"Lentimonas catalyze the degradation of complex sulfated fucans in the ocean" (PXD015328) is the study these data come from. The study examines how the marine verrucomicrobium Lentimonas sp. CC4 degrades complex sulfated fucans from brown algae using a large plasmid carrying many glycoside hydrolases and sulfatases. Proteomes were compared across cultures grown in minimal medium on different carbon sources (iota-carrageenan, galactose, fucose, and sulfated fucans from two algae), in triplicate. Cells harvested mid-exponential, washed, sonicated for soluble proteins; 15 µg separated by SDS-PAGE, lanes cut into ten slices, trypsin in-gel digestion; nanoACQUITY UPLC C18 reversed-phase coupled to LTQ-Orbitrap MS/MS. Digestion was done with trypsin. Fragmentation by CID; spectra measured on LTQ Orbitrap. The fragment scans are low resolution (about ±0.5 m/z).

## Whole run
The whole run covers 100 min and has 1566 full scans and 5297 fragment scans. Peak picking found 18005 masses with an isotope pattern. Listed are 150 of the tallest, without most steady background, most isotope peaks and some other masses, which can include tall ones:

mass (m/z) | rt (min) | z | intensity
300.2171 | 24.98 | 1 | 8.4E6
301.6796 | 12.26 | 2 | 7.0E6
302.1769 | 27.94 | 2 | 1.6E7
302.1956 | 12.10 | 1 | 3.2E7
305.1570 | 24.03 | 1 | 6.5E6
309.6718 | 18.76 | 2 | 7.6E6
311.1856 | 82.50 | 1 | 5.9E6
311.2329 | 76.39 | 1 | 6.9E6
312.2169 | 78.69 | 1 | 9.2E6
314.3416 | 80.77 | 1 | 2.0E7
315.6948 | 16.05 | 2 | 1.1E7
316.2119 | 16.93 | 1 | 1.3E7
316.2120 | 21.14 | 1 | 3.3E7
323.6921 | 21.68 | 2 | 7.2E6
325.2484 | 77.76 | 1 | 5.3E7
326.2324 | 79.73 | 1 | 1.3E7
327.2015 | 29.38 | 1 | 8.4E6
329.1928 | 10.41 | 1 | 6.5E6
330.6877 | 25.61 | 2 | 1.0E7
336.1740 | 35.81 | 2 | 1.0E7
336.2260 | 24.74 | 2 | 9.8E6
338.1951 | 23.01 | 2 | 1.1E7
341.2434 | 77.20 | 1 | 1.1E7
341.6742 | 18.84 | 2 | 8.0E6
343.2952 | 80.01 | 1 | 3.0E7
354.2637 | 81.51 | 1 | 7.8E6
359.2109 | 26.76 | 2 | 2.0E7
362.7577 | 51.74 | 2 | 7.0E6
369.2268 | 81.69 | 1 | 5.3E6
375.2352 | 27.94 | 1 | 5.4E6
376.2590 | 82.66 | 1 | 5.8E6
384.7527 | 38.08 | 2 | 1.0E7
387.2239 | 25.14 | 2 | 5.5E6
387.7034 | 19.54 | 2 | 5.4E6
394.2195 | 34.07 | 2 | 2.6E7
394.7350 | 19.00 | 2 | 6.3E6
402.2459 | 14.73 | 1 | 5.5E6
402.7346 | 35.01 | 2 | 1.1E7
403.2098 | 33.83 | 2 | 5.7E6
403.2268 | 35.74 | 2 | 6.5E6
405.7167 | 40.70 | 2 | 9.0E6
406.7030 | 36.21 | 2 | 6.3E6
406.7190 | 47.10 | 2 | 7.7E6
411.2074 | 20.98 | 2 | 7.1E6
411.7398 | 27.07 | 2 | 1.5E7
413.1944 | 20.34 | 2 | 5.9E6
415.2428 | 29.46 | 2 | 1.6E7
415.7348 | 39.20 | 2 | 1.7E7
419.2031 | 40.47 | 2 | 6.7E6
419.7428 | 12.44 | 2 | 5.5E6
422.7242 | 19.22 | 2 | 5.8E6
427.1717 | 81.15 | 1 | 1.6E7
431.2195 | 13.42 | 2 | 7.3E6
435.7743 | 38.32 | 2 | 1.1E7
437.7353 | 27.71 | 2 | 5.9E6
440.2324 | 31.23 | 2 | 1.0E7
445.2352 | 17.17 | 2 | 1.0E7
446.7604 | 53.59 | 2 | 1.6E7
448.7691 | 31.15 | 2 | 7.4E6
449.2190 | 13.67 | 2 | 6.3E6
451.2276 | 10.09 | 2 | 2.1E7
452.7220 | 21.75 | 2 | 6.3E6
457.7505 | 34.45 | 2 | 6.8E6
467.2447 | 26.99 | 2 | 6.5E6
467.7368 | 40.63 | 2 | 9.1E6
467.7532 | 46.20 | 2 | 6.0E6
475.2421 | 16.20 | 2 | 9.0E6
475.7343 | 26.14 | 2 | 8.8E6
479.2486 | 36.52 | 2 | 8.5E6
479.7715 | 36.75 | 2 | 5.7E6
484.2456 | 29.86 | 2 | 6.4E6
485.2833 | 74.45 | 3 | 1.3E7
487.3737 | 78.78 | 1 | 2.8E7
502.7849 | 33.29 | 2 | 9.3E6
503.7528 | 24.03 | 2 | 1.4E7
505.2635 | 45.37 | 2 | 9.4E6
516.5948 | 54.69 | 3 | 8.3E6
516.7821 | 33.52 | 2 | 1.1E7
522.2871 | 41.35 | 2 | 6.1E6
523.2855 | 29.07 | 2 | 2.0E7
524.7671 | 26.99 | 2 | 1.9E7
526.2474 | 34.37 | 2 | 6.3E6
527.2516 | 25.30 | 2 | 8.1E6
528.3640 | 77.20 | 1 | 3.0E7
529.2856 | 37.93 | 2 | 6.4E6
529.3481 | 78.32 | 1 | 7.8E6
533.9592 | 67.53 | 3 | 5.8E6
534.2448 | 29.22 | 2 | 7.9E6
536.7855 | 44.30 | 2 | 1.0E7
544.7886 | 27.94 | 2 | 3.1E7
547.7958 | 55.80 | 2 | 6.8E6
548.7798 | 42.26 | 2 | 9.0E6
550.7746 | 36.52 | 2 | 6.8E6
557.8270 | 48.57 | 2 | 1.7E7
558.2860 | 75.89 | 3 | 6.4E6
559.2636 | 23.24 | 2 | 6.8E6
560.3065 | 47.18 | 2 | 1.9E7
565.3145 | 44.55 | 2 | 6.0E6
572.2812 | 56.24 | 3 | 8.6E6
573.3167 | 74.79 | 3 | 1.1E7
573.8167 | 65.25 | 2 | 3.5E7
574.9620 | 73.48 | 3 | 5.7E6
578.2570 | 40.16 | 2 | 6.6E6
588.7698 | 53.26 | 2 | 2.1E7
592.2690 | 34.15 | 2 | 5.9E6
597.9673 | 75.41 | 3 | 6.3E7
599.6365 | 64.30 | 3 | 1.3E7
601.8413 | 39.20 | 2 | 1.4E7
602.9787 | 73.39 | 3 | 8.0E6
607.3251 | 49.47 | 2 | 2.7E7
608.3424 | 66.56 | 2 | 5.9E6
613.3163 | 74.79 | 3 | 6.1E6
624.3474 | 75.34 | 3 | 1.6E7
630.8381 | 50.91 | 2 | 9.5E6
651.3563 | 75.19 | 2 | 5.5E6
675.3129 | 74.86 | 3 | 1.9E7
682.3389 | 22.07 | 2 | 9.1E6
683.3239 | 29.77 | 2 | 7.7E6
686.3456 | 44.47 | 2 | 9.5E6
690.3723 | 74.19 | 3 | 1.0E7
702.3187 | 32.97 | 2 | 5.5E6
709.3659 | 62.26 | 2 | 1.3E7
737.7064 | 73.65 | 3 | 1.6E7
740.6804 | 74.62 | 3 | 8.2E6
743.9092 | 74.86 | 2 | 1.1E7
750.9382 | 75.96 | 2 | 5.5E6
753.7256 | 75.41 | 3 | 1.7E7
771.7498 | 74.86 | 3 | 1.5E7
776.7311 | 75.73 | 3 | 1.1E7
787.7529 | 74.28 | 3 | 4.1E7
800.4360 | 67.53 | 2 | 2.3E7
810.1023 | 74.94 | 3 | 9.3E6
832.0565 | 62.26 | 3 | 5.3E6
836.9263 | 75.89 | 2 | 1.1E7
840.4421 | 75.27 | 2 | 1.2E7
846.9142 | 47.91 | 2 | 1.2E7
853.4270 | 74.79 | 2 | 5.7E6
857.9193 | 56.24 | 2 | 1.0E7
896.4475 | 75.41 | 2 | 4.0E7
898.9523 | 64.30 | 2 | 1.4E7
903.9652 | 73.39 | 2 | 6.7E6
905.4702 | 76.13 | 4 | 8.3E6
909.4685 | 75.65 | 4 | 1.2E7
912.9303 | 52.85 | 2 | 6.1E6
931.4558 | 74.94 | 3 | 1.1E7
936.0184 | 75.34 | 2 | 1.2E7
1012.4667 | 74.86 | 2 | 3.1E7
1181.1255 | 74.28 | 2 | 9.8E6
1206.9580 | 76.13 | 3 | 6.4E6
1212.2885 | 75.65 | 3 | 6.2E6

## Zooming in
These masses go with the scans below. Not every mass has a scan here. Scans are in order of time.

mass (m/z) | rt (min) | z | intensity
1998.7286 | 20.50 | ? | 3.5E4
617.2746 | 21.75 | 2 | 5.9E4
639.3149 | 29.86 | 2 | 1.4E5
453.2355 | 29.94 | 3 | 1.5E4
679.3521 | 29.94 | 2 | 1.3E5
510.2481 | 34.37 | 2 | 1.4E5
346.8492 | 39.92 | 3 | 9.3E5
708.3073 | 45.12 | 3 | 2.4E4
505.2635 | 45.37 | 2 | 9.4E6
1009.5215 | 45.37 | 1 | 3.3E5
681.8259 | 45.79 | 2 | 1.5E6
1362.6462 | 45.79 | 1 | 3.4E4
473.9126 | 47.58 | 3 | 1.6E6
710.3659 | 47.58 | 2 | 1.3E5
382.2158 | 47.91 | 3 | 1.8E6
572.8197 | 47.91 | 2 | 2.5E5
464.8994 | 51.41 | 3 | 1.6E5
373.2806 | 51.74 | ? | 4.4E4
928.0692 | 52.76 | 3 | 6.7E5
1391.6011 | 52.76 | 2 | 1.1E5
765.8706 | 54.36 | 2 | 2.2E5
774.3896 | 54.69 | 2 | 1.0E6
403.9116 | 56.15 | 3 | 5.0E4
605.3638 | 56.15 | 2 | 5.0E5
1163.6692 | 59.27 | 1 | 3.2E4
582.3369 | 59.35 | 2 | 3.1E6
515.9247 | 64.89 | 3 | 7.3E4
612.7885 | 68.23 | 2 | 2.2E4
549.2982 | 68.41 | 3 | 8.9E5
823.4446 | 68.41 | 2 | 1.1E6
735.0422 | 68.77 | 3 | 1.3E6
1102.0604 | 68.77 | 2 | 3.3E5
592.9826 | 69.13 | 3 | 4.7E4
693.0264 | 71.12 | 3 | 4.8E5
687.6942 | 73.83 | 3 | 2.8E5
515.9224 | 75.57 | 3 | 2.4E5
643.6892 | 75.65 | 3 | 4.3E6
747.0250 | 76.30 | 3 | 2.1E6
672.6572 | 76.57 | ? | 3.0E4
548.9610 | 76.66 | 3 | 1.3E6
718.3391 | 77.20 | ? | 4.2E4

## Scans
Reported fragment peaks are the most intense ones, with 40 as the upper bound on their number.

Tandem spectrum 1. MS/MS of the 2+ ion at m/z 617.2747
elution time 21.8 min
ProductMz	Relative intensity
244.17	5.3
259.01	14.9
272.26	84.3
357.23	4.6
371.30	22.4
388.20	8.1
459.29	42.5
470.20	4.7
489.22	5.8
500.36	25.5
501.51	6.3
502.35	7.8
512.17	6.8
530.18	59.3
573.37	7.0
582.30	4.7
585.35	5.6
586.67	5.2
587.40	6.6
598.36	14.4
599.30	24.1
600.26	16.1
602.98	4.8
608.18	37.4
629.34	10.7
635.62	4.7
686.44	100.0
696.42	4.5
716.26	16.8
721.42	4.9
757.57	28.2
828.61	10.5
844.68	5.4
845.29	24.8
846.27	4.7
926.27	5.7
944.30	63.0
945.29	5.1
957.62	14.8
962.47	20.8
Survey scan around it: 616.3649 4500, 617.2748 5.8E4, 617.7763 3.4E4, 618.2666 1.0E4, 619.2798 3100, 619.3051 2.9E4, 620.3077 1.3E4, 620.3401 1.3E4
Fragment matches:
- 272.26: y_2
- 371.30: y_3
- 500.36: y_4
- 629.34: y_5
- 686.44: y_6
- 757.57: y_7
- 828.61: y_8
- 957.62: y_9
- 962.47: b_9
- 388.20: b_3-H2O
- 459.29: b_4-H2O
- 530.18: b_5-H2O
- 587.40: b_6-H2O
- 716.26: b_7-H2O
- 845.29: b_8-H2O
- 608.18: prec-H2O^2
- 501.51: y_4 iso1
- 846.27: b_8-H2O iso1
Possible peptides:
  EM[Oxidation]EAAGEEVPR | secure

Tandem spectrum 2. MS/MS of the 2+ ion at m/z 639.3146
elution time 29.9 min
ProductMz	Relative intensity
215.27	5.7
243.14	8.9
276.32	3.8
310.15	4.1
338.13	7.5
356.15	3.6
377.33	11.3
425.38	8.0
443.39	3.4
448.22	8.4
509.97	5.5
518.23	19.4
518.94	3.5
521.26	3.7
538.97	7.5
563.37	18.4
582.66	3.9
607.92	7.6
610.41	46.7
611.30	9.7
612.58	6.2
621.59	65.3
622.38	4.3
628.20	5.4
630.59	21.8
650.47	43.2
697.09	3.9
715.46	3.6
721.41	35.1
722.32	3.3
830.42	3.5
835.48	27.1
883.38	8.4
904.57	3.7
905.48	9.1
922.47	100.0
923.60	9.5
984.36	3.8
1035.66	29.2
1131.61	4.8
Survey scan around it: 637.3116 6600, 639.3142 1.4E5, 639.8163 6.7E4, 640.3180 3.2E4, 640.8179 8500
Fragment matches:
- 276.32: y_2
- 377.33: y_3
- 448.22: y_4
- 563.37: y_5
- 650.47: y_6
- 721.41: y_7
- 835.48: y_8
- 922.47: y_9
- 1035.66: y_10
- 518.23: y_10^2
- 243.14: b_2
- 356.15: b_3
- 443.39: b_4
- 715.46: b_7
- 830.42: b_8
- 904.57: y_9-H2O
- 905.48: y_9-NH3
- 338.13: b_3-H2O
- 425.38: b_4-H2O
- 610.41: b_6-H2O
- 883.38: b_9-H2O
- 984.36: b_10-H2O
- 215.27: a_2
- 630.59: prec-H2O^2
- 611.30: b_6-H2O iso1
- 722.32: y_7 iso1
- 923.60: y_9 iso1
Possible peptides:
  ELISNASDATEK | secure

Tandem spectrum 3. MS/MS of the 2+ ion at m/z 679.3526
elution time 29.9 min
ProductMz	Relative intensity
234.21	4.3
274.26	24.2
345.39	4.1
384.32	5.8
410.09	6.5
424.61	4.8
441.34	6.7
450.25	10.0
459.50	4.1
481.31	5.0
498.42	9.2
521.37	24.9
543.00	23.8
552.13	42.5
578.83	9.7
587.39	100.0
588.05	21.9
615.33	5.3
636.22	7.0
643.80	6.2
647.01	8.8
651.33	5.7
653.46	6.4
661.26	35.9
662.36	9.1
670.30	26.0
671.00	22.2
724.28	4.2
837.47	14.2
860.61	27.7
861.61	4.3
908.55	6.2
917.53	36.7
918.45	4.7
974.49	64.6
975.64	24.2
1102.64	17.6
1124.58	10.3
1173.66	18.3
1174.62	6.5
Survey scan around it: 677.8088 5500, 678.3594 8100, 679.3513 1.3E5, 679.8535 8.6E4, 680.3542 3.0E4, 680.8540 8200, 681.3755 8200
Fragment matches:
- 234.21: y_2
- 450.25: y_4
- 521.37: y_5
- 860.61: y_8
- 917.53: y_9
- 459.50: y_9^2
- 974.49: y_10
- 1102.64: y_11
- 552.13: y_11^2
- 1173.66: y_12
- 587.39: y_12^2
- 643.80: y_13^2
- 384.32: b_4
- 441.34: b_5
- 498.42: b_6
- 837.47: b_9
- 908.55: b_10
- 1124.58: b_12
- 345.39: y_3-H2O
- 543.00: y_11-H2O^2
- 481.31: b_6-NH3
- 670.30: prec-H2O^2
- 861.61: y_8 iso1
- 918.45: y_9 iso1
- 975.64: y_10 iso1
- 1174.62: y_12 iso1
Possible peptides:
  ALAQGGPEIASESK | secure

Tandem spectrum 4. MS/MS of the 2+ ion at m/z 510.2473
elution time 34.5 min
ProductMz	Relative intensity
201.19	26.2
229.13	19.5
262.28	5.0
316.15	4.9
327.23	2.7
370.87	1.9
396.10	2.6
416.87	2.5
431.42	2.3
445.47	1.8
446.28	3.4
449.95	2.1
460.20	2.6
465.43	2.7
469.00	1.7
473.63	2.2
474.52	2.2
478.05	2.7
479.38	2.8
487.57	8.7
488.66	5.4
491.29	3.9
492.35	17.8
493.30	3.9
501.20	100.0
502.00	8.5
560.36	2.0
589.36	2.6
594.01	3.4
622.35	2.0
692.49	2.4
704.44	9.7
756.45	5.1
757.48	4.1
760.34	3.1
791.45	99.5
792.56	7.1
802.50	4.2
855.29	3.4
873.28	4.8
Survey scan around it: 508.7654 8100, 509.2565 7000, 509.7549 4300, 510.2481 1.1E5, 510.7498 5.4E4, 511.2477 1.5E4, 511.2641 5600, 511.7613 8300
Fragment matches:
- 589.36: y_5
- 704.44: y_6
- 791.45: y_7
- 229.13: b_2
- 316.15: b_3
- 560.36: b_5
- 802.50: b_7
- 873.28: b_8
- 201.19: a_2 or y_2-NH3
- 501.20: prec-H2O^2
- 792.56: y_7 iso1
Possible peptides:
  DLSDEEIAK | secure

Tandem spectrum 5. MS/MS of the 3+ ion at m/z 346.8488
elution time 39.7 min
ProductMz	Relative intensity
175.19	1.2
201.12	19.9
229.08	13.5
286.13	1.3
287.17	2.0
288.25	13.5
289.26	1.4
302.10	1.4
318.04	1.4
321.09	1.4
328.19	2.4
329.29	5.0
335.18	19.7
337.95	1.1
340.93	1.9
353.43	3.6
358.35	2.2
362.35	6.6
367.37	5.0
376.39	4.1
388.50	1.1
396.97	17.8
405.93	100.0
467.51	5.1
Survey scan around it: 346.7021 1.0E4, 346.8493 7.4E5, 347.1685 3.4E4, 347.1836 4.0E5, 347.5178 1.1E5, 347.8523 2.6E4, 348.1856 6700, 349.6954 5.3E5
Fragment matches:
- 288.25: y_2
- 405.93: y_7^2
- 229.08: b_2
- 376.39: b_7^2
- 396.97: y_7-H2O^2
- 367.37: b_7-H2O^2
- 201.12: a_2
Possible peptides:
  DLNHDGVIR | favoured

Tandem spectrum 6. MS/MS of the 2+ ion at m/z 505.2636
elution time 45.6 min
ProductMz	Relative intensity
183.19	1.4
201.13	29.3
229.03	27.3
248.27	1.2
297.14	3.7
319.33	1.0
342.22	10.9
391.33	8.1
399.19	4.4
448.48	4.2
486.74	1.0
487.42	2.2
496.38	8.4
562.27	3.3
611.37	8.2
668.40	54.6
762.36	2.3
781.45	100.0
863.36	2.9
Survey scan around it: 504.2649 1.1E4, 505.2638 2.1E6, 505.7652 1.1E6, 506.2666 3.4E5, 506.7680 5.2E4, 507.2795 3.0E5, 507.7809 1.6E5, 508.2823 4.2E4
Fragment matches:
- 248.27: y_2
- 319.33: y_3
- 611.37: y_5
- 668.40: y_6
- 781.45: y_7
- 391.33: y_7^2
- 229.03: b_2
- 342.22: b_3
- 399.19: b_4
- 562.27: b_5
- 762.36: b_7
- 863.36: b_8
- 297.14: y_5-H2O^2
- 201.13: a_2
- 496.38: prec-H2O^2
Possible peptides:
  DILGYEATK | secure

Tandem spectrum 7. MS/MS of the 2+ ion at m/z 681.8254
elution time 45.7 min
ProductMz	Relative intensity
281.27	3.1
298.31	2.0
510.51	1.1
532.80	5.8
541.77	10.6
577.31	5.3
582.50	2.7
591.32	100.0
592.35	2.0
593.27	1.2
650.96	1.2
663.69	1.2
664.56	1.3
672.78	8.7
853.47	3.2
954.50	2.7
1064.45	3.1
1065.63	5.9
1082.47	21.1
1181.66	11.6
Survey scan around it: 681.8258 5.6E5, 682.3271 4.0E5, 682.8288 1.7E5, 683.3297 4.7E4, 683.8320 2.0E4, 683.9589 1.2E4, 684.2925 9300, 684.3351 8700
Fragment matches:
- 281.27: y_2
- 298.31: b_3
- 853.47: b_8
- 954.50: b_9
- 1082.47: b_10
- 1181.66: b_11
- 1064.45: b_10-H2O
- 672.78: prec-H2O^2
Possible peptides:
  TPVPEEEATQVY | probable

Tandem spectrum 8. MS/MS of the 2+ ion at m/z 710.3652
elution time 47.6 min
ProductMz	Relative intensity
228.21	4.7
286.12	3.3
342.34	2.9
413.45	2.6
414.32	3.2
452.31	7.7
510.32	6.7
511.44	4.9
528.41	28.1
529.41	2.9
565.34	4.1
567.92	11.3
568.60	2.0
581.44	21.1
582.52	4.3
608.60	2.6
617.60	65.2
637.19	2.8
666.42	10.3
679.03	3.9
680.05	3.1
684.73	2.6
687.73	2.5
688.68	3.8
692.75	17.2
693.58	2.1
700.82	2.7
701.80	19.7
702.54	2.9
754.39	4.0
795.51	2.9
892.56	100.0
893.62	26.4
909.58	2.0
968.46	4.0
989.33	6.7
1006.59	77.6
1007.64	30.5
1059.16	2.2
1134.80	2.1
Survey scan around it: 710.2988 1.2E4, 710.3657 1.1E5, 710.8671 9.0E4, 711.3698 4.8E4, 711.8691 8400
Fragment matches:
- 452.31: y_3
- 565.34: y_4
- 666.42: y_5
- 795.51: y_6
- 892.56: y_7
- 1006.59: y_8
- 1134.80: y_9
- 567.92: y_9^2
- 617.60: y_10^2
- 286.12: b_3
- 414.32: b_4
- 528.41: b_5
- 754.39: b_7
- 968.46: b_9
- 510.32: b_5-H2O
- 529.41: b_5 iso1
- 893.62: y_7 iso1
- 1007.64: y_8 iso1
Possible peptides:
  GEVKNPETINYR | secure

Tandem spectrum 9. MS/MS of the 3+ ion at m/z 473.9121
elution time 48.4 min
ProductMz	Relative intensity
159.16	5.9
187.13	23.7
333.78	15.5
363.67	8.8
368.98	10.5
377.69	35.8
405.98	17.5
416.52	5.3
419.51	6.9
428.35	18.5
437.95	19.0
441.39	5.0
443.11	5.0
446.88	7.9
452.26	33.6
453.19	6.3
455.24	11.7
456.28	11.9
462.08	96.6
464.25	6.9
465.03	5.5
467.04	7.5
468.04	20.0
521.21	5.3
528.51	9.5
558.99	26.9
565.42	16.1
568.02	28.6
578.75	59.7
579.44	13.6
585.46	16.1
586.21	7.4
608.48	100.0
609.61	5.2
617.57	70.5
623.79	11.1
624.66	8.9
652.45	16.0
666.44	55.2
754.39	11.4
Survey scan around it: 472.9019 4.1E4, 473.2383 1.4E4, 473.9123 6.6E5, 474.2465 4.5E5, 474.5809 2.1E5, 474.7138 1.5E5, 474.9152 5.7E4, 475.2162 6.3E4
Same neutral mass as scan 8, at another charge. The peaks in common include scan 8's b_7, y_3, y_4, y_5, y_9^2 and y_10^2.
Fragment matches:
- 452.26: y_3
- 565.42: y_4
- 666.44: y_5
- 333.78: y_5^2
- 446.88: y_7^2
- 568.02: y_9^2
- 617.57: y_10^2
- 455.24: y_11^3
- 187.13: b_2
- 754.39: b_7
- 377.69: b_7^2
- 428.35: b_8^2
- 623.79: b_11^2
- 437.95: y_7-H2O^2
- 558.99: y_9-H2O^2
- 608.48: y_10-H2O^2
- 368.98: b_7-H2O^2
- 419.51: b_8-H2O^2
- 159.16: a_2
- 468.04: prec-H2O^3
- 453.19: y_3 iso1
Possible peptides:
  GEVKNPETINYR | secure

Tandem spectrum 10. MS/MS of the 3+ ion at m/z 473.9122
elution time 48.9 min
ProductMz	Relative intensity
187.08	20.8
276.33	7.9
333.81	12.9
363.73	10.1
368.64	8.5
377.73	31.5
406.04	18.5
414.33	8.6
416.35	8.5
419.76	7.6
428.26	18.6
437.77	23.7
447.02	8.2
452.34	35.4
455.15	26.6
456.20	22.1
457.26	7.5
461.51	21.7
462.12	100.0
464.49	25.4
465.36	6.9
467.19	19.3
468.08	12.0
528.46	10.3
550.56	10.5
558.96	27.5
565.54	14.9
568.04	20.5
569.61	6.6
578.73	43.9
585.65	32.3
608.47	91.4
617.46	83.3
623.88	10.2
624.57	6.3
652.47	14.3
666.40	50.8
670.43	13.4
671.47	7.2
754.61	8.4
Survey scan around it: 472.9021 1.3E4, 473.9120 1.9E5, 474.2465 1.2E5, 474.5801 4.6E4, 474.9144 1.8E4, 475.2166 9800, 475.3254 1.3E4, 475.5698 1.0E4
The same precursor as scan 9. Recurring here: that scan's y_3, y_4, y_5, y_5^2, y_7^2, y_9^2, y_10^2 and y_11^3.
Fragment matches:
- 452.34: y_3
- 565.54: y_4
- 666.40: y_5
- 333.81: y_5^2
- 447.02: y_7^2
- 568.04: y_9^2
- 617.46: y_10^2
- 455.15: y_11^3
- 187.08: b_2
- 414.33: b_4
- 528.46: b_5
- 754.61: b_7
- 377.73: b_7^2
- 428.26: b_8^2
Possible peptides:
  GEVKNPETINYR | secure

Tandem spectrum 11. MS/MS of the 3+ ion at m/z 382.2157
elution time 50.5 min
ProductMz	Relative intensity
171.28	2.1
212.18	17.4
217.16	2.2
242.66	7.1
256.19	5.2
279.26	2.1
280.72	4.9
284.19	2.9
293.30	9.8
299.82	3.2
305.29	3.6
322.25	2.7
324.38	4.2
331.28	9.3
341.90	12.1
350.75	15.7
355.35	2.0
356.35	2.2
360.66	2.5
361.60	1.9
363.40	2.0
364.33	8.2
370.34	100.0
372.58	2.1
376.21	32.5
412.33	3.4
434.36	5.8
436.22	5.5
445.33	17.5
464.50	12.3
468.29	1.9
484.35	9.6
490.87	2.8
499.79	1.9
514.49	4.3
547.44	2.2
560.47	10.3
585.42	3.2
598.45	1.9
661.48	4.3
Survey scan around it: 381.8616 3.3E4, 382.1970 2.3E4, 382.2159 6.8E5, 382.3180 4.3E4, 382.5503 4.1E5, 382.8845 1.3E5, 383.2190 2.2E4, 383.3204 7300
Fragment matches:
- 305.29: y_3
- 434.36: y_4
- 547.44: y_5
- 661.48: y_6
- 331.28: y_6^2
- 445.33: y_8^2
- 256.19: b_2
- 484.35: b_4
- 598.45: b_5
- 299.82: b_5^2
- 356.35: b_6^2
- 464.50: b_8^2
- 376.21: prec-H2O^3
Possible peptides:
  VRDINIESAK | secure

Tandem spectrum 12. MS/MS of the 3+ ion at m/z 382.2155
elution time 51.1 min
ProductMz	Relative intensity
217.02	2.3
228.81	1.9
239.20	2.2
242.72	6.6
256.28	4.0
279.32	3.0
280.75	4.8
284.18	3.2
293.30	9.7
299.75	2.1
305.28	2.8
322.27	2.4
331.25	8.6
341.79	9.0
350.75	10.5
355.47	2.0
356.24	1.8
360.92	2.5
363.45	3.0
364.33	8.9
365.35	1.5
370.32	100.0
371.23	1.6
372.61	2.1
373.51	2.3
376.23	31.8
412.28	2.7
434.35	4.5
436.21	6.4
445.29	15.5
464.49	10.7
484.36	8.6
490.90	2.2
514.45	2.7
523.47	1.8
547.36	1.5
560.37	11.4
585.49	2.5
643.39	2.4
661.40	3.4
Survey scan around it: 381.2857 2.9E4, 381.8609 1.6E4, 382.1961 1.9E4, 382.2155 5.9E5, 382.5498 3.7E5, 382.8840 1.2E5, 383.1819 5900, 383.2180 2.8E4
Same precursor as scan 11. Recurring here: that scan's b_5^2, b_8^2, y_3, y_4, y_5, y_6, y_6^2 and y_8^2.
Fragment matches:
- 305.28: y_3
- 434.35: y_4
- 547.36: y_5
- 661.40: y_6
- 331.25: y_6^2
- 445.29: y_8^2
- 256.28: b_2
- 484.36: b_4
- 242.72: b_4^2
- 299.75: b_5^2
- 464.49: b_8^2
- 643.39: y_6-H2O
- 239.20: b_2-NH3
- 376.23: prec-H2O^3
Possible peptides:
  VRDINIESAK | secure

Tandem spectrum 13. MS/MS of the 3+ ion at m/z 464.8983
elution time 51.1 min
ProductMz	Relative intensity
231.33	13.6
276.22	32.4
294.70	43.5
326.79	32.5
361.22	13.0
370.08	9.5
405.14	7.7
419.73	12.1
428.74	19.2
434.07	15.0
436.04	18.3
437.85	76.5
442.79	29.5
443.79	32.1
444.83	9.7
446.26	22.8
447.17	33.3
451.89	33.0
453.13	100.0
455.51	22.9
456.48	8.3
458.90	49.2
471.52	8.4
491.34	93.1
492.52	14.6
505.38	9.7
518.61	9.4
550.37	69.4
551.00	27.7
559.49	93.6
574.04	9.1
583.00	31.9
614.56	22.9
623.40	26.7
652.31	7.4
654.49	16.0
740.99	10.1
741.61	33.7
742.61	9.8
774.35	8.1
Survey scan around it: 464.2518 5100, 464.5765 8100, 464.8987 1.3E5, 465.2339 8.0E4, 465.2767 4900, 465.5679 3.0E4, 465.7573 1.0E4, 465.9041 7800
Fragment matches:
- 491.34: y_5
- 654.49: y_6
- 741.61: y_7
- 559.49: y_11^2
- 623.40: y_12^2
- 276.22: b_2
- 505.38: b_5
- 652.31: b_6
- 326.79: b_6^2
- 370.08: b_7^2
- 451.89: b_8^2
- 361.22: b_7-H2O^2
- 442.79: b_8-H2O^2
- 434.07: y_4 or b_4
- 458.90: prec-H2O^3
- 492.52: y_5 iso1
- 742.61: y_7 iso1
Possible peptides:
  FKTGAM[Oxidation]SYGSISK | secure

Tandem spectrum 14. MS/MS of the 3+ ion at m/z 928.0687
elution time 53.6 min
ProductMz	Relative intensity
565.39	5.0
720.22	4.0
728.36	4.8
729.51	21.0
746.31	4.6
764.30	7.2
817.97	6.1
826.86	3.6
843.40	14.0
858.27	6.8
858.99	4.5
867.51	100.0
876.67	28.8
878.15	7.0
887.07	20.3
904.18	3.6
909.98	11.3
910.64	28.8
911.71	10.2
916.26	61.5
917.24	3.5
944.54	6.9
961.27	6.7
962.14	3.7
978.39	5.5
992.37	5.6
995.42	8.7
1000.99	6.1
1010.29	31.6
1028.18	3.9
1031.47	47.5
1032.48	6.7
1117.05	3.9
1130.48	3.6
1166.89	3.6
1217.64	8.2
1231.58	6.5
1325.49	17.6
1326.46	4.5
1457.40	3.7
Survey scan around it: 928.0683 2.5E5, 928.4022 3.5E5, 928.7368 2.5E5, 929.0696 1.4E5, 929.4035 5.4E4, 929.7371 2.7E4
Fragment matches:
- 565.39: y_5
- 728.36: y_6
- 843.40: y_7
- 944.54: y_8
- 1031.47: y_9
- 1130.48: y_10
- 1231.58: y_11
- 729.51: y_13^2
- 887.07: y_16^2
- 1010.29: y_18^2
- 1117.05: y_20^2
- 764.30: b_7
- 1325.49: b_12
- 826.86: b_15^2
- 876.67: b_16^2
- 1028.18: b_19^2
- 1217.64: b_22^2
- 1000.99: y_18-H2O^2
- 746.31: b_7-H2O
- 817.97: b_15-H2O^2
- 867.51: b_16-H2O^2
- 1032.48: y_9 iso1
- 1326.46: b_12 iso1
Possible peptides:
  EAGYETIM[Oxidation]VNSNPETVSTDYDTSDK | secure

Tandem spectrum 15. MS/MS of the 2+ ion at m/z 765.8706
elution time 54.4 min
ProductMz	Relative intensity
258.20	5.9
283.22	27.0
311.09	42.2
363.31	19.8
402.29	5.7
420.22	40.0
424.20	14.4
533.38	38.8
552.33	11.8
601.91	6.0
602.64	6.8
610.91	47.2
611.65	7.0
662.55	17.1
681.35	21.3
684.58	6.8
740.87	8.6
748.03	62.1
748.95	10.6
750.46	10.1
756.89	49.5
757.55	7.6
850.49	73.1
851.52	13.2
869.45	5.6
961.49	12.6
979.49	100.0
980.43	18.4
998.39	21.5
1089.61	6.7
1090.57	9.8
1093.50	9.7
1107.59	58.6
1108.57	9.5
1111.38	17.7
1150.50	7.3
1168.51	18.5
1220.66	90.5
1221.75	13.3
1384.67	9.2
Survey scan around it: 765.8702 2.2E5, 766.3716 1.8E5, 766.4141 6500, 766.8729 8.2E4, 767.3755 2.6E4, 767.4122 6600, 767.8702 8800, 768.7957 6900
Fragment matches:
- 363.31: y_3
- 420.22: y_4
- 533.38: y_5
- 662.55: y_6
- 850.49: y_8
- 979.49: y_9
- 1107.59: y_10
- 1220.66: y_11
- 610.91: y_11^2
- 684.58: y_12^2
- 311.09: b_2
- 424.20: b_3
- 552.33: b_4
- 681.35: b_5
- 869.45: b_7
- 998.39: b_8
- 1168.51: b_10
- 1384.67: b_12
- 258.20: y_2-H2O
- 402.29: y_4-H2O
- 961.49: y_9-H2O
- 1089.61: y_10-H2O
- 1090.57: y_10-NH3
- 601.91: y_11-H2O^2
- 750.46: b_6-H2O
- 1093.50: b_9-H2O
- 1150.50: b_10-H2O
- 283.22: a_2
- 756.89: prec-H2O^2
- 851.52: y_8 iso1
- 1108.57: y_10 iso1
- 1221.75: y_11 iso1
Possible peptides:
  YFLQESTELGSEK | secure

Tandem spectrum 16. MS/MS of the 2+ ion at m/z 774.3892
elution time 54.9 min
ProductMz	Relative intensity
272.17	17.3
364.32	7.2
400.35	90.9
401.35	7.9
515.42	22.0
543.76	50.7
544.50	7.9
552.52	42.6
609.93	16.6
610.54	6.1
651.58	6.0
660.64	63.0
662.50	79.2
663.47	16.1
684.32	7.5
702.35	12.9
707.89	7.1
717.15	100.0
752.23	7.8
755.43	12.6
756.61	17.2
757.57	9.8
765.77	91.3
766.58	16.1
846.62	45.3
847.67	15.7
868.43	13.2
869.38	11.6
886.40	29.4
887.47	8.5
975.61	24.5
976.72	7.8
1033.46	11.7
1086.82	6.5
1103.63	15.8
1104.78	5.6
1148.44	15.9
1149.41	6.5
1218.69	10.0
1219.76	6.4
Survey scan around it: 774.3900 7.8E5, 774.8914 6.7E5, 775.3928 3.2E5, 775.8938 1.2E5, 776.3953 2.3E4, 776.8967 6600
Fragment matches: no ion series assigned
Possible peptides: unassigned

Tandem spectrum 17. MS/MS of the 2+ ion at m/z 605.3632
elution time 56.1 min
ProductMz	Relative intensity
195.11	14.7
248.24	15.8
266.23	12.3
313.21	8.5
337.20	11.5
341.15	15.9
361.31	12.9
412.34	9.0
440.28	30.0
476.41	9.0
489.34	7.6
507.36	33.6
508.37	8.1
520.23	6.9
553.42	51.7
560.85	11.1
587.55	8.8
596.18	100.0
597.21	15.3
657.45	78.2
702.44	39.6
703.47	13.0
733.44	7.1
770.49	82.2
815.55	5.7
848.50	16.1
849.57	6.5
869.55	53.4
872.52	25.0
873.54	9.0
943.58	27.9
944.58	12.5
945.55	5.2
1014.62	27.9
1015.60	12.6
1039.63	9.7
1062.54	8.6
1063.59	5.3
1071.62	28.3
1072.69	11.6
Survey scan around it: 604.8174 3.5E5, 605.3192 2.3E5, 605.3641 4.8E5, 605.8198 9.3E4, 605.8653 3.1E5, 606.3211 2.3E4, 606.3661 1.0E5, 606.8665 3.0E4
Fragment matches:
- 657.45: y_6
- 770.49: y_7
- 869.55: y_8
- 1039.63: y_10
- 520.23: y_10^2
- 341.15: b_4
- 440.28: b_5
- 553.42: b_6
- 560.85: y_11-H2O^2
- 313.21: a_4
- 412.34: a_5
- 596.18: prec-H2O^2
Possible peptides:
  AVGLVLPEVQGK | probable

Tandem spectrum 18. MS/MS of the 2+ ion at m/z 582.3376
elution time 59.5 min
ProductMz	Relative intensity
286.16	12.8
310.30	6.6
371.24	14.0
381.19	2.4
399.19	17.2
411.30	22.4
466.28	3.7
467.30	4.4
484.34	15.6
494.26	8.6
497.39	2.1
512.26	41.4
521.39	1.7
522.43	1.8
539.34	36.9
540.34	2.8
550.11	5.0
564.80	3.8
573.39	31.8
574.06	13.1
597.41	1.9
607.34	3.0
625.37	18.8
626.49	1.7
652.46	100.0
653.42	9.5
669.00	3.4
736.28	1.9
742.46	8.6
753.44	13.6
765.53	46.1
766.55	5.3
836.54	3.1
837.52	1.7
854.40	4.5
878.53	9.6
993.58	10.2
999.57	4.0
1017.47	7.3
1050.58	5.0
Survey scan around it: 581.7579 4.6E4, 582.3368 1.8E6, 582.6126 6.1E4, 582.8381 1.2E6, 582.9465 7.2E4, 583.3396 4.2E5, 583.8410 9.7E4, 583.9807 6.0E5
Fragment matches:
- 310.30: y_2
- 411.30: y_3
- 539.34: y_4
- 652.46: y_5
- 765.53: y_6
- 878.53: y_7
- 993.58: y_8
- 497.39: y_8^2
- 1050.58: y_9
- 286.16: b_3
- 399.19: b_4
- 512.26: b_5
- 625.37: b_6
- 753.44: b_7
- 854.40: b_8
- 1017.47: b_9
- 381.19: b_4-H2O
- 494.26: b_5-H2O
- 607.34: b_6-H2O
- 836.54: b_8-H2O
- 999.57: b_9-H2O
- 371.24: a_4
- 484.34: a_5
- 573.39: prec-H2O^2
- 540.34: y_4 iso1
- 626.49: b_6 iso1
- 653.42: y_5 iso1
- 766.55: y_6 iso1
Possible peptides:
  LGDLILQTYK | secure

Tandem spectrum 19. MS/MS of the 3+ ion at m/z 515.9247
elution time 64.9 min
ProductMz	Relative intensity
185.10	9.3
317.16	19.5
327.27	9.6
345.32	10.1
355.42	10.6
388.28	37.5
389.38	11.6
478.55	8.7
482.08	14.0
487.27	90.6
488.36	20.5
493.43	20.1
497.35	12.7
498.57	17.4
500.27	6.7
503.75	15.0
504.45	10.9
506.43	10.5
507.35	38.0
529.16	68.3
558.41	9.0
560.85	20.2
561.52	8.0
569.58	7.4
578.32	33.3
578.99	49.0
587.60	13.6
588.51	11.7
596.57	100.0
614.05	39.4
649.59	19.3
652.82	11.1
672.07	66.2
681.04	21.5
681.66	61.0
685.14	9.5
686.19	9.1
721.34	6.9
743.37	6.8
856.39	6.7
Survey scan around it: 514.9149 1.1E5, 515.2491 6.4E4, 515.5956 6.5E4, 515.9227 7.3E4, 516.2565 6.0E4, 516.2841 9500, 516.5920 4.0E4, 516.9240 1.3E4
Fragment matches:
- 529.16: y_5
- 487.27: y_9^2
- 560.85: y_10^2
- 596.57: y_11^2
- 652.82: y_12^2
- 681.66: y_13^2
- 185.10: b_2
- 672.07: b_13^2
- 500.27: b_10-H2O^2
- 327.27: a_4
Possible peptides:
  SPGIAFEESVHTSGK | secure

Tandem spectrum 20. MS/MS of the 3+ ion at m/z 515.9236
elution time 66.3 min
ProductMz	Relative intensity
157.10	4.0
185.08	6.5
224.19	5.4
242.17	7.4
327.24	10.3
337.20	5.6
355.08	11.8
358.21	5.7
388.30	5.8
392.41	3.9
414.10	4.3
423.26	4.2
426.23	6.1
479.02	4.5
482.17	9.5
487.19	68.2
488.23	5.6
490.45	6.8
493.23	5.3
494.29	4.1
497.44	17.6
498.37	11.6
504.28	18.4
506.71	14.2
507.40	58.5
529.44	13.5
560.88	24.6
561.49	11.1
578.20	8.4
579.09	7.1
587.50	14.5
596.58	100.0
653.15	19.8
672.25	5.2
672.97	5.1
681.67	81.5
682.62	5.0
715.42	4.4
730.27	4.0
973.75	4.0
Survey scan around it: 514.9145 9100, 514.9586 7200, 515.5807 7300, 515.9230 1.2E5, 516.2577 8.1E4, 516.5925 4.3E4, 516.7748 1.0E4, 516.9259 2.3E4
The same precursor as scan 19. The peaks in common include that scan's b_2, y_5, y_10^2, y_11^2, y_12^2 and y_13^2.
Fragment matches:
- 529.44: y_5
- 715.42: y_7
- 358.21: y_7^2
- 560.88: y_10^2
- 596.58: y_11^2
- 653.15: y_12^2
- 681.67: y_13^2
- 185.08: b_2
- 242.17: b_3
- 355.08: b_4
- 426.23: b_5
- 578.20: b_11^2
- 587.50: y_11-H2O^2
- 224.19: b_3-H2O
- 337.20: b_4-H2O
- 157.10: a_2
- 327.24: a_4
- 487.19: y_9^2 or y_14^3
Possible peptides:
  SPGIAFEESVHTSGK | secure

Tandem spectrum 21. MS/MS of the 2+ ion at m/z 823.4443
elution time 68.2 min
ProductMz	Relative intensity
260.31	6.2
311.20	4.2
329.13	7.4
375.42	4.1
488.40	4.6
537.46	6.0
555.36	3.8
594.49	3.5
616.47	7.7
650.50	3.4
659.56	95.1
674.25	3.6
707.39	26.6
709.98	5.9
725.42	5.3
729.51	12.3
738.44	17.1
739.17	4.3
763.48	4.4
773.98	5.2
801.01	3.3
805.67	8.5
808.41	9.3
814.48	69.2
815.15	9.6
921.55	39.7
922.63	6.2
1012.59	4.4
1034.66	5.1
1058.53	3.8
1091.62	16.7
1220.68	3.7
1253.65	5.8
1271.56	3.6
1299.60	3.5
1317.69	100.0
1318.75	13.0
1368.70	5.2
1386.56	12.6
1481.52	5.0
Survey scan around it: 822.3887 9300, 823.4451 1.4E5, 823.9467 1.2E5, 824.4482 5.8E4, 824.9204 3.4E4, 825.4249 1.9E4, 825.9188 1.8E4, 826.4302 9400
Fragment matches:
- 260.31: y_2
- 375.42: y_3
- 488.40: y_4
- 616.47: y_5
- 763.48: y_6
- 921.55: y_8
- 1034.66: y_9
- 1091.62: y_10
- 555.36: b_6
- 725.42: b_8
- 1271.56: b_13
- 1386.56: b_14
- 707.39: b_8-H2O
- 808.41: b_9-H2O
- 1012.59: b_11-H2O
- 1253.65: b_13-H2O
- 1368.70: b_14-H2O
- 814.48: prec-H2O^2
- 922.63: y_8 iso1
Possible peptides:
  IAGTPDGITGFQLDLK | secure

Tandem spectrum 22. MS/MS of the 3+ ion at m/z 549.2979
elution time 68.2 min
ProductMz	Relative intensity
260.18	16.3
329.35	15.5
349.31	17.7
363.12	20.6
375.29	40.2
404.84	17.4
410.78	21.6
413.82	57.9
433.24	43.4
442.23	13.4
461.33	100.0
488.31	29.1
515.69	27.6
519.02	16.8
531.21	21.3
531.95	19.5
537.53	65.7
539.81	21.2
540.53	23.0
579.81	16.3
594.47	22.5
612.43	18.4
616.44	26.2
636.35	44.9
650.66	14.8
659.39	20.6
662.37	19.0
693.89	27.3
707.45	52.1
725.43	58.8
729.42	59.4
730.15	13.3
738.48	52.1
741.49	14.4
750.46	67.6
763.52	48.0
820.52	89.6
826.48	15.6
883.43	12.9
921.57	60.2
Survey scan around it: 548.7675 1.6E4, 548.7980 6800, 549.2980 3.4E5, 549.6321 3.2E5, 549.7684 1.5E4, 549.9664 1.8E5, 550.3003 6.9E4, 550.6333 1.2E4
The same neutral mass as scan 21, in a different charge state and at about the same time. Recurring here: that scan's b_8, y_2, y_3, y_4, y_5, y_6 and y_8.
Fragment matches:
- 260.18: y_2
- 375.29: y_3
- 488.31: y_4
- 616.44: y_5
- 763.52: y_6
- 820.52: y_7
- 410.78: y_7^2
- 921.57: y_8
- 461.33: y_8^2
- 612.43: b_7
- 725.43: b_8
- 363.12: b_8^2
- 826.48: b_9
- 413.82: b_9^2
- 883.43: b_10
- 442.23: b_10^2
- 515.69: b_11^2
- 579.81: b_12^2
- 636.35: b_13^2
- 750.46: b_15^2
- 707.45: b_8-H2O
- 404.84: b_9-H2O^2
- 433.24: b_10-H2O^2
- 741.49: b_15-H2O^2
- 693.89: b_14^2 or y_13-H2O^2
Possible peptides:
  IAGTPDGITGFQLDLK | secure

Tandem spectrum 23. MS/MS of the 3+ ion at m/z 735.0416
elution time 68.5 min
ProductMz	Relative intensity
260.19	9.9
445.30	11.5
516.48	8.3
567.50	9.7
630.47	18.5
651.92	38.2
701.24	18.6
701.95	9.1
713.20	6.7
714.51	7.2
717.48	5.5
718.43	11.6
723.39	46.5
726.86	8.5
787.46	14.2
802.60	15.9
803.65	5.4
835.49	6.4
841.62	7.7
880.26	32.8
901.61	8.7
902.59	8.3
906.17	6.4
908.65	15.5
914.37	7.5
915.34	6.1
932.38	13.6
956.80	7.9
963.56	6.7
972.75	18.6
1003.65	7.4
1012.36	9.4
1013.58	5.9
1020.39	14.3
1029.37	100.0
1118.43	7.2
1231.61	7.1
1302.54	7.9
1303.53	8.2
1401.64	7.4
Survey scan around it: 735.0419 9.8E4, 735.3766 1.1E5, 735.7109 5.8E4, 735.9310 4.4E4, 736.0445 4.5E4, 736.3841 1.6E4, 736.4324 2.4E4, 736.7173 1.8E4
Fragment matches:
- 260.19: y_2
- 445.30: y_4
- 516.48: y_5
- 630.47: y_6
- 802.60: y_8
- 901.61: y_9
- 718.43: b_7
- 932.38: b_9
- 1003.65: b_10
- 1118.43: b_11
- 1231.61: b_12
- 1302.54: b_13
- 651.92: b_13^2
- 1401.64: b_14
- 787.46: b_16^2
- 880.26: b_18^2
- 908.65: b_19^2
- 1029.37: b_21^2
- 714.51: y_7-NH3
- 841.62: y_17-H2O^2
- 906.17: y_18-H2O^2
- 956.80: y_19-H2O^2
- 914.37: b_9-H2O
- 835.49: b_17-H2O^2
- 963.56: b_20-H2O^2
- 1020.39: b_21-H2O^2
- 701.24: b_14^2 or b_7-NH3
- 972.75: y_10 or b_20^2
- 803.65: y_8 iso1
Possible peptides:
  SGETEDVTIADIAVATNAGQIK | secure

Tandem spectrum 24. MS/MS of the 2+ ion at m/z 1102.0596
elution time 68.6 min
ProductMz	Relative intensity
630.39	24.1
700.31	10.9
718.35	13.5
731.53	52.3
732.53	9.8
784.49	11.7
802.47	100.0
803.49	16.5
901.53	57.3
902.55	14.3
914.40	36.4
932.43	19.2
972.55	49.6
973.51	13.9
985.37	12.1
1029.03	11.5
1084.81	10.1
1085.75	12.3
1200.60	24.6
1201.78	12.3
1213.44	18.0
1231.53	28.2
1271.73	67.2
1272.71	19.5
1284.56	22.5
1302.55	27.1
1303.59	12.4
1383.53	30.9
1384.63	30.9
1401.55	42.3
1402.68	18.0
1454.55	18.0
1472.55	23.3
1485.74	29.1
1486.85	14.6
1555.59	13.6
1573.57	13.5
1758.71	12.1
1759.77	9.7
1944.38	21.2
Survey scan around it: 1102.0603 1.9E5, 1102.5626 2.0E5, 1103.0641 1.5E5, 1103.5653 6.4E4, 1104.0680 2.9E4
The same neutral mass as scan 23, in a different charge state and at about the same time. Recurring here: that scan's b_7, b_9, b_12, b_13, b_14, y_6, y_8 and y_9.
Fragment matches:
- 630.39: y_6
- 731.53: y_7
- 802.47: y_8
- 901.53: y_9
- 972.55: y_10
- 1085.75: y_11
- 1200.60: y_12
- 1271.73: y_13
- 1384.63: y_14
- 1485.74: y_15
- 718.35: b_7
- 932.43: b_9
- 1231.53: b_12
- 1302.55: b_13
- 1401.55: b_14
- 1472.55: b_15
- 1573.57: b_16
- 1758.71: b_18
- 700.31: b_7-H2O
- 914.40: b_9-H2O
- 985.37: b_10-H2O
- 1213.44: b_12-H2O
- 1284.56: b_13-H2O
- 1383.53: b_14-H2O
- 1454.55: b_15-H2O
- 1555.59: b_16-H2O
- 732.53: y_7 iso1
- 803.49: y_8 iso1
- 902.55: y_9 iso1
- 973.51: y_10 iso1
- 1201.78: y_12 iso1
- 1272.71: y_13 iso1
- 1303.59: b_13 iso1
- 1402.68: b_14 iso1
- 1486.85: y_15 iso1
- 1759.77: b_18 iso1
Possible peptides:
  SGETEDVTIADIAVATNAGQIK | secure

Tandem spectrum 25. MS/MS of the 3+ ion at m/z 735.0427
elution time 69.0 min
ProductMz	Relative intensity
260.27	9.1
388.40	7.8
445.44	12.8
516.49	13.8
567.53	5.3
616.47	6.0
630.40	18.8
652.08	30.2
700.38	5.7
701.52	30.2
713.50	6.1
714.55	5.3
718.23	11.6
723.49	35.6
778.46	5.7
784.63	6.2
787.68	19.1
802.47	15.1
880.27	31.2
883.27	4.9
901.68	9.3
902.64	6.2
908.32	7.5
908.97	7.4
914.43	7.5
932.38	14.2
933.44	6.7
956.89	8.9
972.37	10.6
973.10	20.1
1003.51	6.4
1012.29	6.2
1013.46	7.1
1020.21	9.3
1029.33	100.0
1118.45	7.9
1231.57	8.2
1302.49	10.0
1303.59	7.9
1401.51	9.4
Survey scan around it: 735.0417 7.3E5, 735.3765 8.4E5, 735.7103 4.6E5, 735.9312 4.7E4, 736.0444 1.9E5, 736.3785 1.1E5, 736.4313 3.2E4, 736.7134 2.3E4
Same neutral mass as scan 24, at another charge and at about the same time. Recurring here: scan 24's b_7, b_9, b_12, b_13, b_14, y_6, y_8 and y_9.
Fragment matches:
- 260.27: y_2
- 388.40: y_3
- 445.44: y_4
- 516.49: y_5
- 630.40: y_6
- 802.47: y_8
- 901.68: y_9
- 718.23: b_7
- 932.38: b_9
- 1003.51: b_10
- 1118.45: b_11
- 1231.57: b_12
- 616.47: b_12^2
- 1302.49: b_13
- 652.08: b_13^2
- 1401.51: b_14
- 701.52: b_14^2
- 787.68: b_16^2
- 880.27: b_18^2
- 908.32: b_19^2
- 1029.33: b_21^2
- 713.50: y_7-H2O
- 700.38: b_7-H2O
- 914.43: b_9-H2O
- 778.46: b_16-H2O^2
- 1020.21: b_21-H2O^2
- 956.89: y_19-H2O^2 or y_19-NH3^2
- 972.37: y_10 or b_20^2
- 902.64: y_9 iso1
- 933.44: b_9 iso1
- 1303.59: b_13 iso1
Possible peptides:
  SGETEDVTIADIAVATNAGQIK | secure

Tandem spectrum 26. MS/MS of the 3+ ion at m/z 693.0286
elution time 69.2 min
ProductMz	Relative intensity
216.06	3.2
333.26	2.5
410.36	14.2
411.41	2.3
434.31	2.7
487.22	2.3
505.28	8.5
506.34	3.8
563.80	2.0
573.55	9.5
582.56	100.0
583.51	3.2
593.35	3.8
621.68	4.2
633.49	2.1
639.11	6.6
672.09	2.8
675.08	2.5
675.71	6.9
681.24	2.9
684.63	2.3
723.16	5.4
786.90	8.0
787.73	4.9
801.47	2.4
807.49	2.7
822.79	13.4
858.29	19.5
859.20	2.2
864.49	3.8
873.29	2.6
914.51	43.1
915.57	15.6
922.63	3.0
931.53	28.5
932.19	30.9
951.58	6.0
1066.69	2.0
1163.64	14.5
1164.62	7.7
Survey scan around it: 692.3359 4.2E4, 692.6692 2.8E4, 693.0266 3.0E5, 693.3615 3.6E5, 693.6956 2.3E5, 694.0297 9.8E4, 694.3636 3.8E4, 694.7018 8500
Fragment matches:
- 333.26: y_3
- 593.35: y_5
- 807.49: y_7
- 864.49: y_8
- 951.58: y_9
- 1066.69: y_10
- 1163.64: y_11
- 582.56: y_11^2
- 639.11: y_12^2
- 723.16: y_14^2
- 786.90: y_15^2
- 822.79: y_16^2
- 858.29: y_17^2
- 931.53: y_18^2
- 216.06: b_2
- 434.31: b_4
- 505.28: b_5
- 801.47: b_8
- 914.51: b_9
- 563.80: b_11^2
- 573.55: y_11-H2O^2
- 922.63: y_18-H2O^2
- 487.22: b_5-H2O
- 915.57: b_9 iso1
- 1164.62: y_11 iso1
Possible peptides:
  SQM[Oxidation]AAKPALPDSGDVFISVK | secure

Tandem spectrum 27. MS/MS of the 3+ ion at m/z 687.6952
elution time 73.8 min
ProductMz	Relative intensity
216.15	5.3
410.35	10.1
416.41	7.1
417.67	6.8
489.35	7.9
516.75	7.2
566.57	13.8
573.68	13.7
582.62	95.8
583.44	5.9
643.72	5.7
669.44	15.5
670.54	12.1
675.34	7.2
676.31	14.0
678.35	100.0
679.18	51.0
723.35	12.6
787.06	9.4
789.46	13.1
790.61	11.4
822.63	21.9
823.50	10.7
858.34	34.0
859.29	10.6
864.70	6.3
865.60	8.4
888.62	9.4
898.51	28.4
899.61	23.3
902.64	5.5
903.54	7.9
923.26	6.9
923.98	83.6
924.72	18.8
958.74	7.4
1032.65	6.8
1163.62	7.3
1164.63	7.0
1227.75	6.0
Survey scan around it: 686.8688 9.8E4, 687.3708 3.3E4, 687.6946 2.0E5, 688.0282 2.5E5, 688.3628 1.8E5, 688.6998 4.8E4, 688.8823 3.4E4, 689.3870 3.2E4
Relative to scan 26, this peptide measures about 16.00 Da lighter. Recurring here: that scan's b_2, y_11, y_11^2, y_14^2, y_15^2, y_16^2 and y_17^2. Moved by the same mass, divided by the ion's charge: scan 26's b_9 to 898.51, y_18^2 to 923.98.
Fragment matches:
- 1163.62: y_11
- 582.62: y_11^2
- 723.35: y_14^2
- 787.06: y_15^2
- 822.63: y_16^2
- 858.34: y_17^2
- 923.98: y_18^2
- 216.15: b_2
- 898.51: b_9
- 675.34: y_6-NH3
- 789.46: y_7-H2O
- 676.31: b_14-H2O^2
- 573.68: y_11-H2O^2 or y_11-NH3^2
Possible peptides:
  SQMAAKPALPDSGDVFISVK | probable

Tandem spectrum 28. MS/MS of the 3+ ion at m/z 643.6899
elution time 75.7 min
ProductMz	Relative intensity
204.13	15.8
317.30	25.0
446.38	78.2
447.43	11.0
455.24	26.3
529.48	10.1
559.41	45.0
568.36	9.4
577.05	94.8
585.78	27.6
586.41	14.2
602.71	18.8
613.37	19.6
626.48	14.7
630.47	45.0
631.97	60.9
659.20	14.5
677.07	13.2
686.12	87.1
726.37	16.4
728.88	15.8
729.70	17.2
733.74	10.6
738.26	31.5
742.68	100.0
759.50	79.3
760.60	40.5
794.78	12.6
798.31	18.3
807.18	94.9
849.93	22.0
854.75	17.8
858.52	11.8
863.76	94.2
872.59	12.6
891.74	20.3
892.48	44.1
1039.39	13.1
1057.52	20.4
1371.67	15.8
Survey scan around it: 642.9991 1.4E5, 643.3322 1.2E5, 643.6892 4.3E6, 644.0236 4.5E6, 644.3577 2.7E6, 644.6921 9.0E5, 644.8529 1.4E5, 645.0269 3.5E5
Fragment matches:
- 204.13: y_2
- 317.30: y_3
- 446.38: y_4
- 559.41: y_5
- 630.47: y_6
- 759.50: y_7
- 872.59: y_8
- 602.71: y_11^2
- 659.20: y_12^2
- 738.26: y_14^2
- 794.78: y_15^2
- 858.52: y_16^2
- 455.24: b_4
- 613.37: b_6
- 726.37: b_7
- 1057.52: b_10
- 529.48: b_10^2
- 585.78: b_11^2
- 686.12: b_13^2
- 742.68: b_14^2
- 807.18: b_15^2
- 863.76: b_16^2
- 577.05: b_11-H2O^2
- 677.07: b_13-H2O^2
- 733.74: b_14-H2O^2
- 854.75: b_16-H2O^2
- 447.43: y_4 iso1
- 760.60: y_7 iso1
Possible peptides:
  VNQIGTLTETLEAIELGK | secure

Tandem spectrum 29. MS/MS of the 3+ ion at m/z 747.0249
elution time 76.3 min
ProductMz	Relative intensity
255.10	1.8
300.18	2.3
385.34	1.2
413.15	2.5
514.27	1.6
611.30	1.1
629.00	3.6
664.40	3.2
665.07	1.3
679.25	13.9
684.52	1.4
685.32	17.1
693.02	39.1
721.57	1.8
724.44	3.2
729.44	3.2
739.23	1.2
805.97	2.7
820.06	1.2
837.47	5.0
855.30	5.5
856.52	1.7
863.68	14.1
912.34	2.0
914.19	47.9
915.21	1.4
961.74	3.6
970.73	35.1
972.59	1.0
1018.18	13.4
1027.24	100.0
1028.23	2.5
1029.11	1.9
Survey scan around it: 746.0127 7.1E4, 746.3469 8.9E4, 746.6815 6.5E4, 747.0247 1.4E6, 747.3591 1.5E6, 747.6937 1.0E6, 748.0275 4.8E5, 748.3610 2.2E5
Fragment matches:
- 664.40: y_11^2
- 693.02: y_12^2
- 805.97: y_14^2
- 863.68: y_15^2
- 914.19: y_16^2
- 970.73: y_17^2
- 1027.24: y_18^2
- 685.32: y_18^3
- 300.18: b_3
- 413.15: b_4
- 855.30: b_8
- 912.34: b_9
- 724.44: b_7-H2O
- 837.47: b_8-H2O
- 679.25: y_18-H2O^3 or y_18-NH3^3
- 1018.18: y_18-H2O^2 or y_18-NH3^2
Possible peptides:
  SVILTDILGAEDHFGDM[Oxidation]DFK | probable

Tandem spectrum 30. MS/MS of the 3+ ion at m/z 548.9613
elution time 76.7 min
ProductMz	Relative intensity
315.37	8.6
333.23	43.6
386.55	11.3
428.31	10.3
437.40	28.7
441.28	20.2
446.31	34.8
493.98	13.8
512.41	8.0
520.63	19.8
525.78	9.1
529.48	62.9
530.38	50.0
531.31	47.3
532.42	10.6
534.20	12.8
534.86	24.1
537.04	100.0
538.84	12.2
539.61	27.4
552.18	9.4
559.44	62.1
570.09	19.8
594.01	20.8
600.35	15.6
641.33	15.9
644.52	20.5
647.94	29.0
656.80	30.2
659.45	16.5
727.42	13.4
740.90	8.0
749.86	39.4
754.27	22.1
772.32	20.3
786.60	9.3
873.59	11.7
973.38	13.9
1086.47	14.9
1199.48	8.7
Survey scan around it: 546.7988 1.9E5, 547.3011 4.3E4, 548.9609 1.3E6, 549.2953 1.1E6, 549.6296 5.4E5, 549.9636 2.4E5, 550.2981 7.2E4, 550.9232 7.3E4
Fragment matches:
- 333.23: y_3
- 446.31: y_4
- 559.44: y_5
- 786.60: y_7
- 873.59: y_8
- 437.40: y_8^2
- 493.98: y_9^2
- 529.48: y_10^2
- 594.01: y_11^2
- 644.52: y_12^2
- 659.45: b_6
- 772.32: b_7
- 386.55: b_7^2
- 973.38: b_9
- 1086.47: b_10
- 1199.48: b_11
- 600.35: b_11^2
- 656.80: b_12^2
- 749.86: b_14^2
- 441.28: b_4-H2O
- 641.33: b_6-H2O
- 534.86: b_10-H2O^2
- 647.94: b_12-H2O^2
- 740.90: b_14-H2O^2
- 428.31: y_4-H2O or y_8-H2O^2
Possible peptides:
  EDLTEALSNILLGEK | secure

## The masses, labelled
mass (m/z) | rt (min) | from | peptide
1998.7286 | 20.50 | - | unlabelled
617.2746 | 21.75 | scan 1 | EM[Oxidation]EAAGEEVPR
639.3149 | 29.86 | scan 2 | ELISNASDATEK
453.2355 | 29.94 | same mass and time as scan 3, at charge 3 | ALAQGGPEIASESK
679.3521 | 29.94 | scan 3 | ALAQGGPEIASESK
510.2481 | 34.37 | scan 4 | DLSDEEIAK
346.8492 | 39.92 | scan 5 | DLNHDGVIR (uncertain)
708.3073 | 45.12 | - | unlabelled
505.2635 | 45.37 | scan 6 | DILGYEATK
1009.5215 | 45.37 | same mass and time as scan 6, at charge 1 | DILGYEATK
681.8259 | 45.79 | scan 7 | TPVPEEEATQVY
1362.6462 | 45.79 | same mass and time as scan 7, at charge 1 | TPVPEEEATQVY
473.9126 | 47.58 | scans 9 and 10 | GEVKNPETINYR
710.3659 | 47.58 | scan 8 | GEVKNPETINYR
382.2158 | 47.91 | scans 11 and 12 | VRDINIESAK
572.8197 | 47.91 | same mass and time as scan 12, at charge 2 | VRDINIESAK
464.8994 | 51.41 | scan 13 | FKTGAM[Oxidation]SYGSISK
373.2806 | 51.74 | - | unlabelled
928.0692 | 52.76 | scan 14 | EAGYETIM[Oxidation]VNSNPETVSTDYDTSDK
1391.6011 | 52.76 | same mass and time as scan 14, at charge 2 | EAGYETIM[Oxidation]VNSNPETVSTDYDTSDK
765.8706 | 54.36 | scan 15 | YFLQESTELGSEK
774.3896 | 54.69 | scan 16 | unlabelled
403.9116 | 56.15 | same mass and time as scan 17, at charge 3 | AVGLVLPEVQGK
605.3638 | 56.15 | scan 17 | AVGLVLPEVQGK
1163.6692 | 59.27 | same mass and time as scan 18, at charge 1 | LGDLILQTYK
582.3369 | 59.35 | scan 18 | LGDLILQTYK
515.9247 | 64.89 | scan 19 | SPGIAFEESVHTSGK
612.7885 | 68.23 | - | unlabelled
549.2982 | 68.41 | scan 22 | IAGTPDGITGFQLDLK
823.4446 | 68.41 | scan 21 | IAGTPDGITGFQLDLK
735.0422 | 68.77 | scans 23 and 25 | SGETEDVTIADIAVATNAGQIK
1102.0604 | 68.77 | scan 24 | SGETEDVTIADIAVATNAGQIK
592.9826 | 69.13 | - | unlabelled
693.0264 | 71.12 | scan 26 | SQM[Oxidation]AAKPALPDSGDVFISVK
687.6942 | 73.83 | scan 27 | SQMAAKPALPDSGDVFISVK
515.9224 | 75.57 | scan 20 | SPGIAFEESVHTSGK
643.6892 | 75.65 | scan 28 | VNQIGTLTETLEAIELGK
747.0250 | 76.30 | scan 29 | SVILTDILGAEDHFGDM[Oxidation]DFK
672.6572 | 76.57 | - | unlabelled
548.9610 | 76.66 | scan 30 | EDLTEALSNILLGEK
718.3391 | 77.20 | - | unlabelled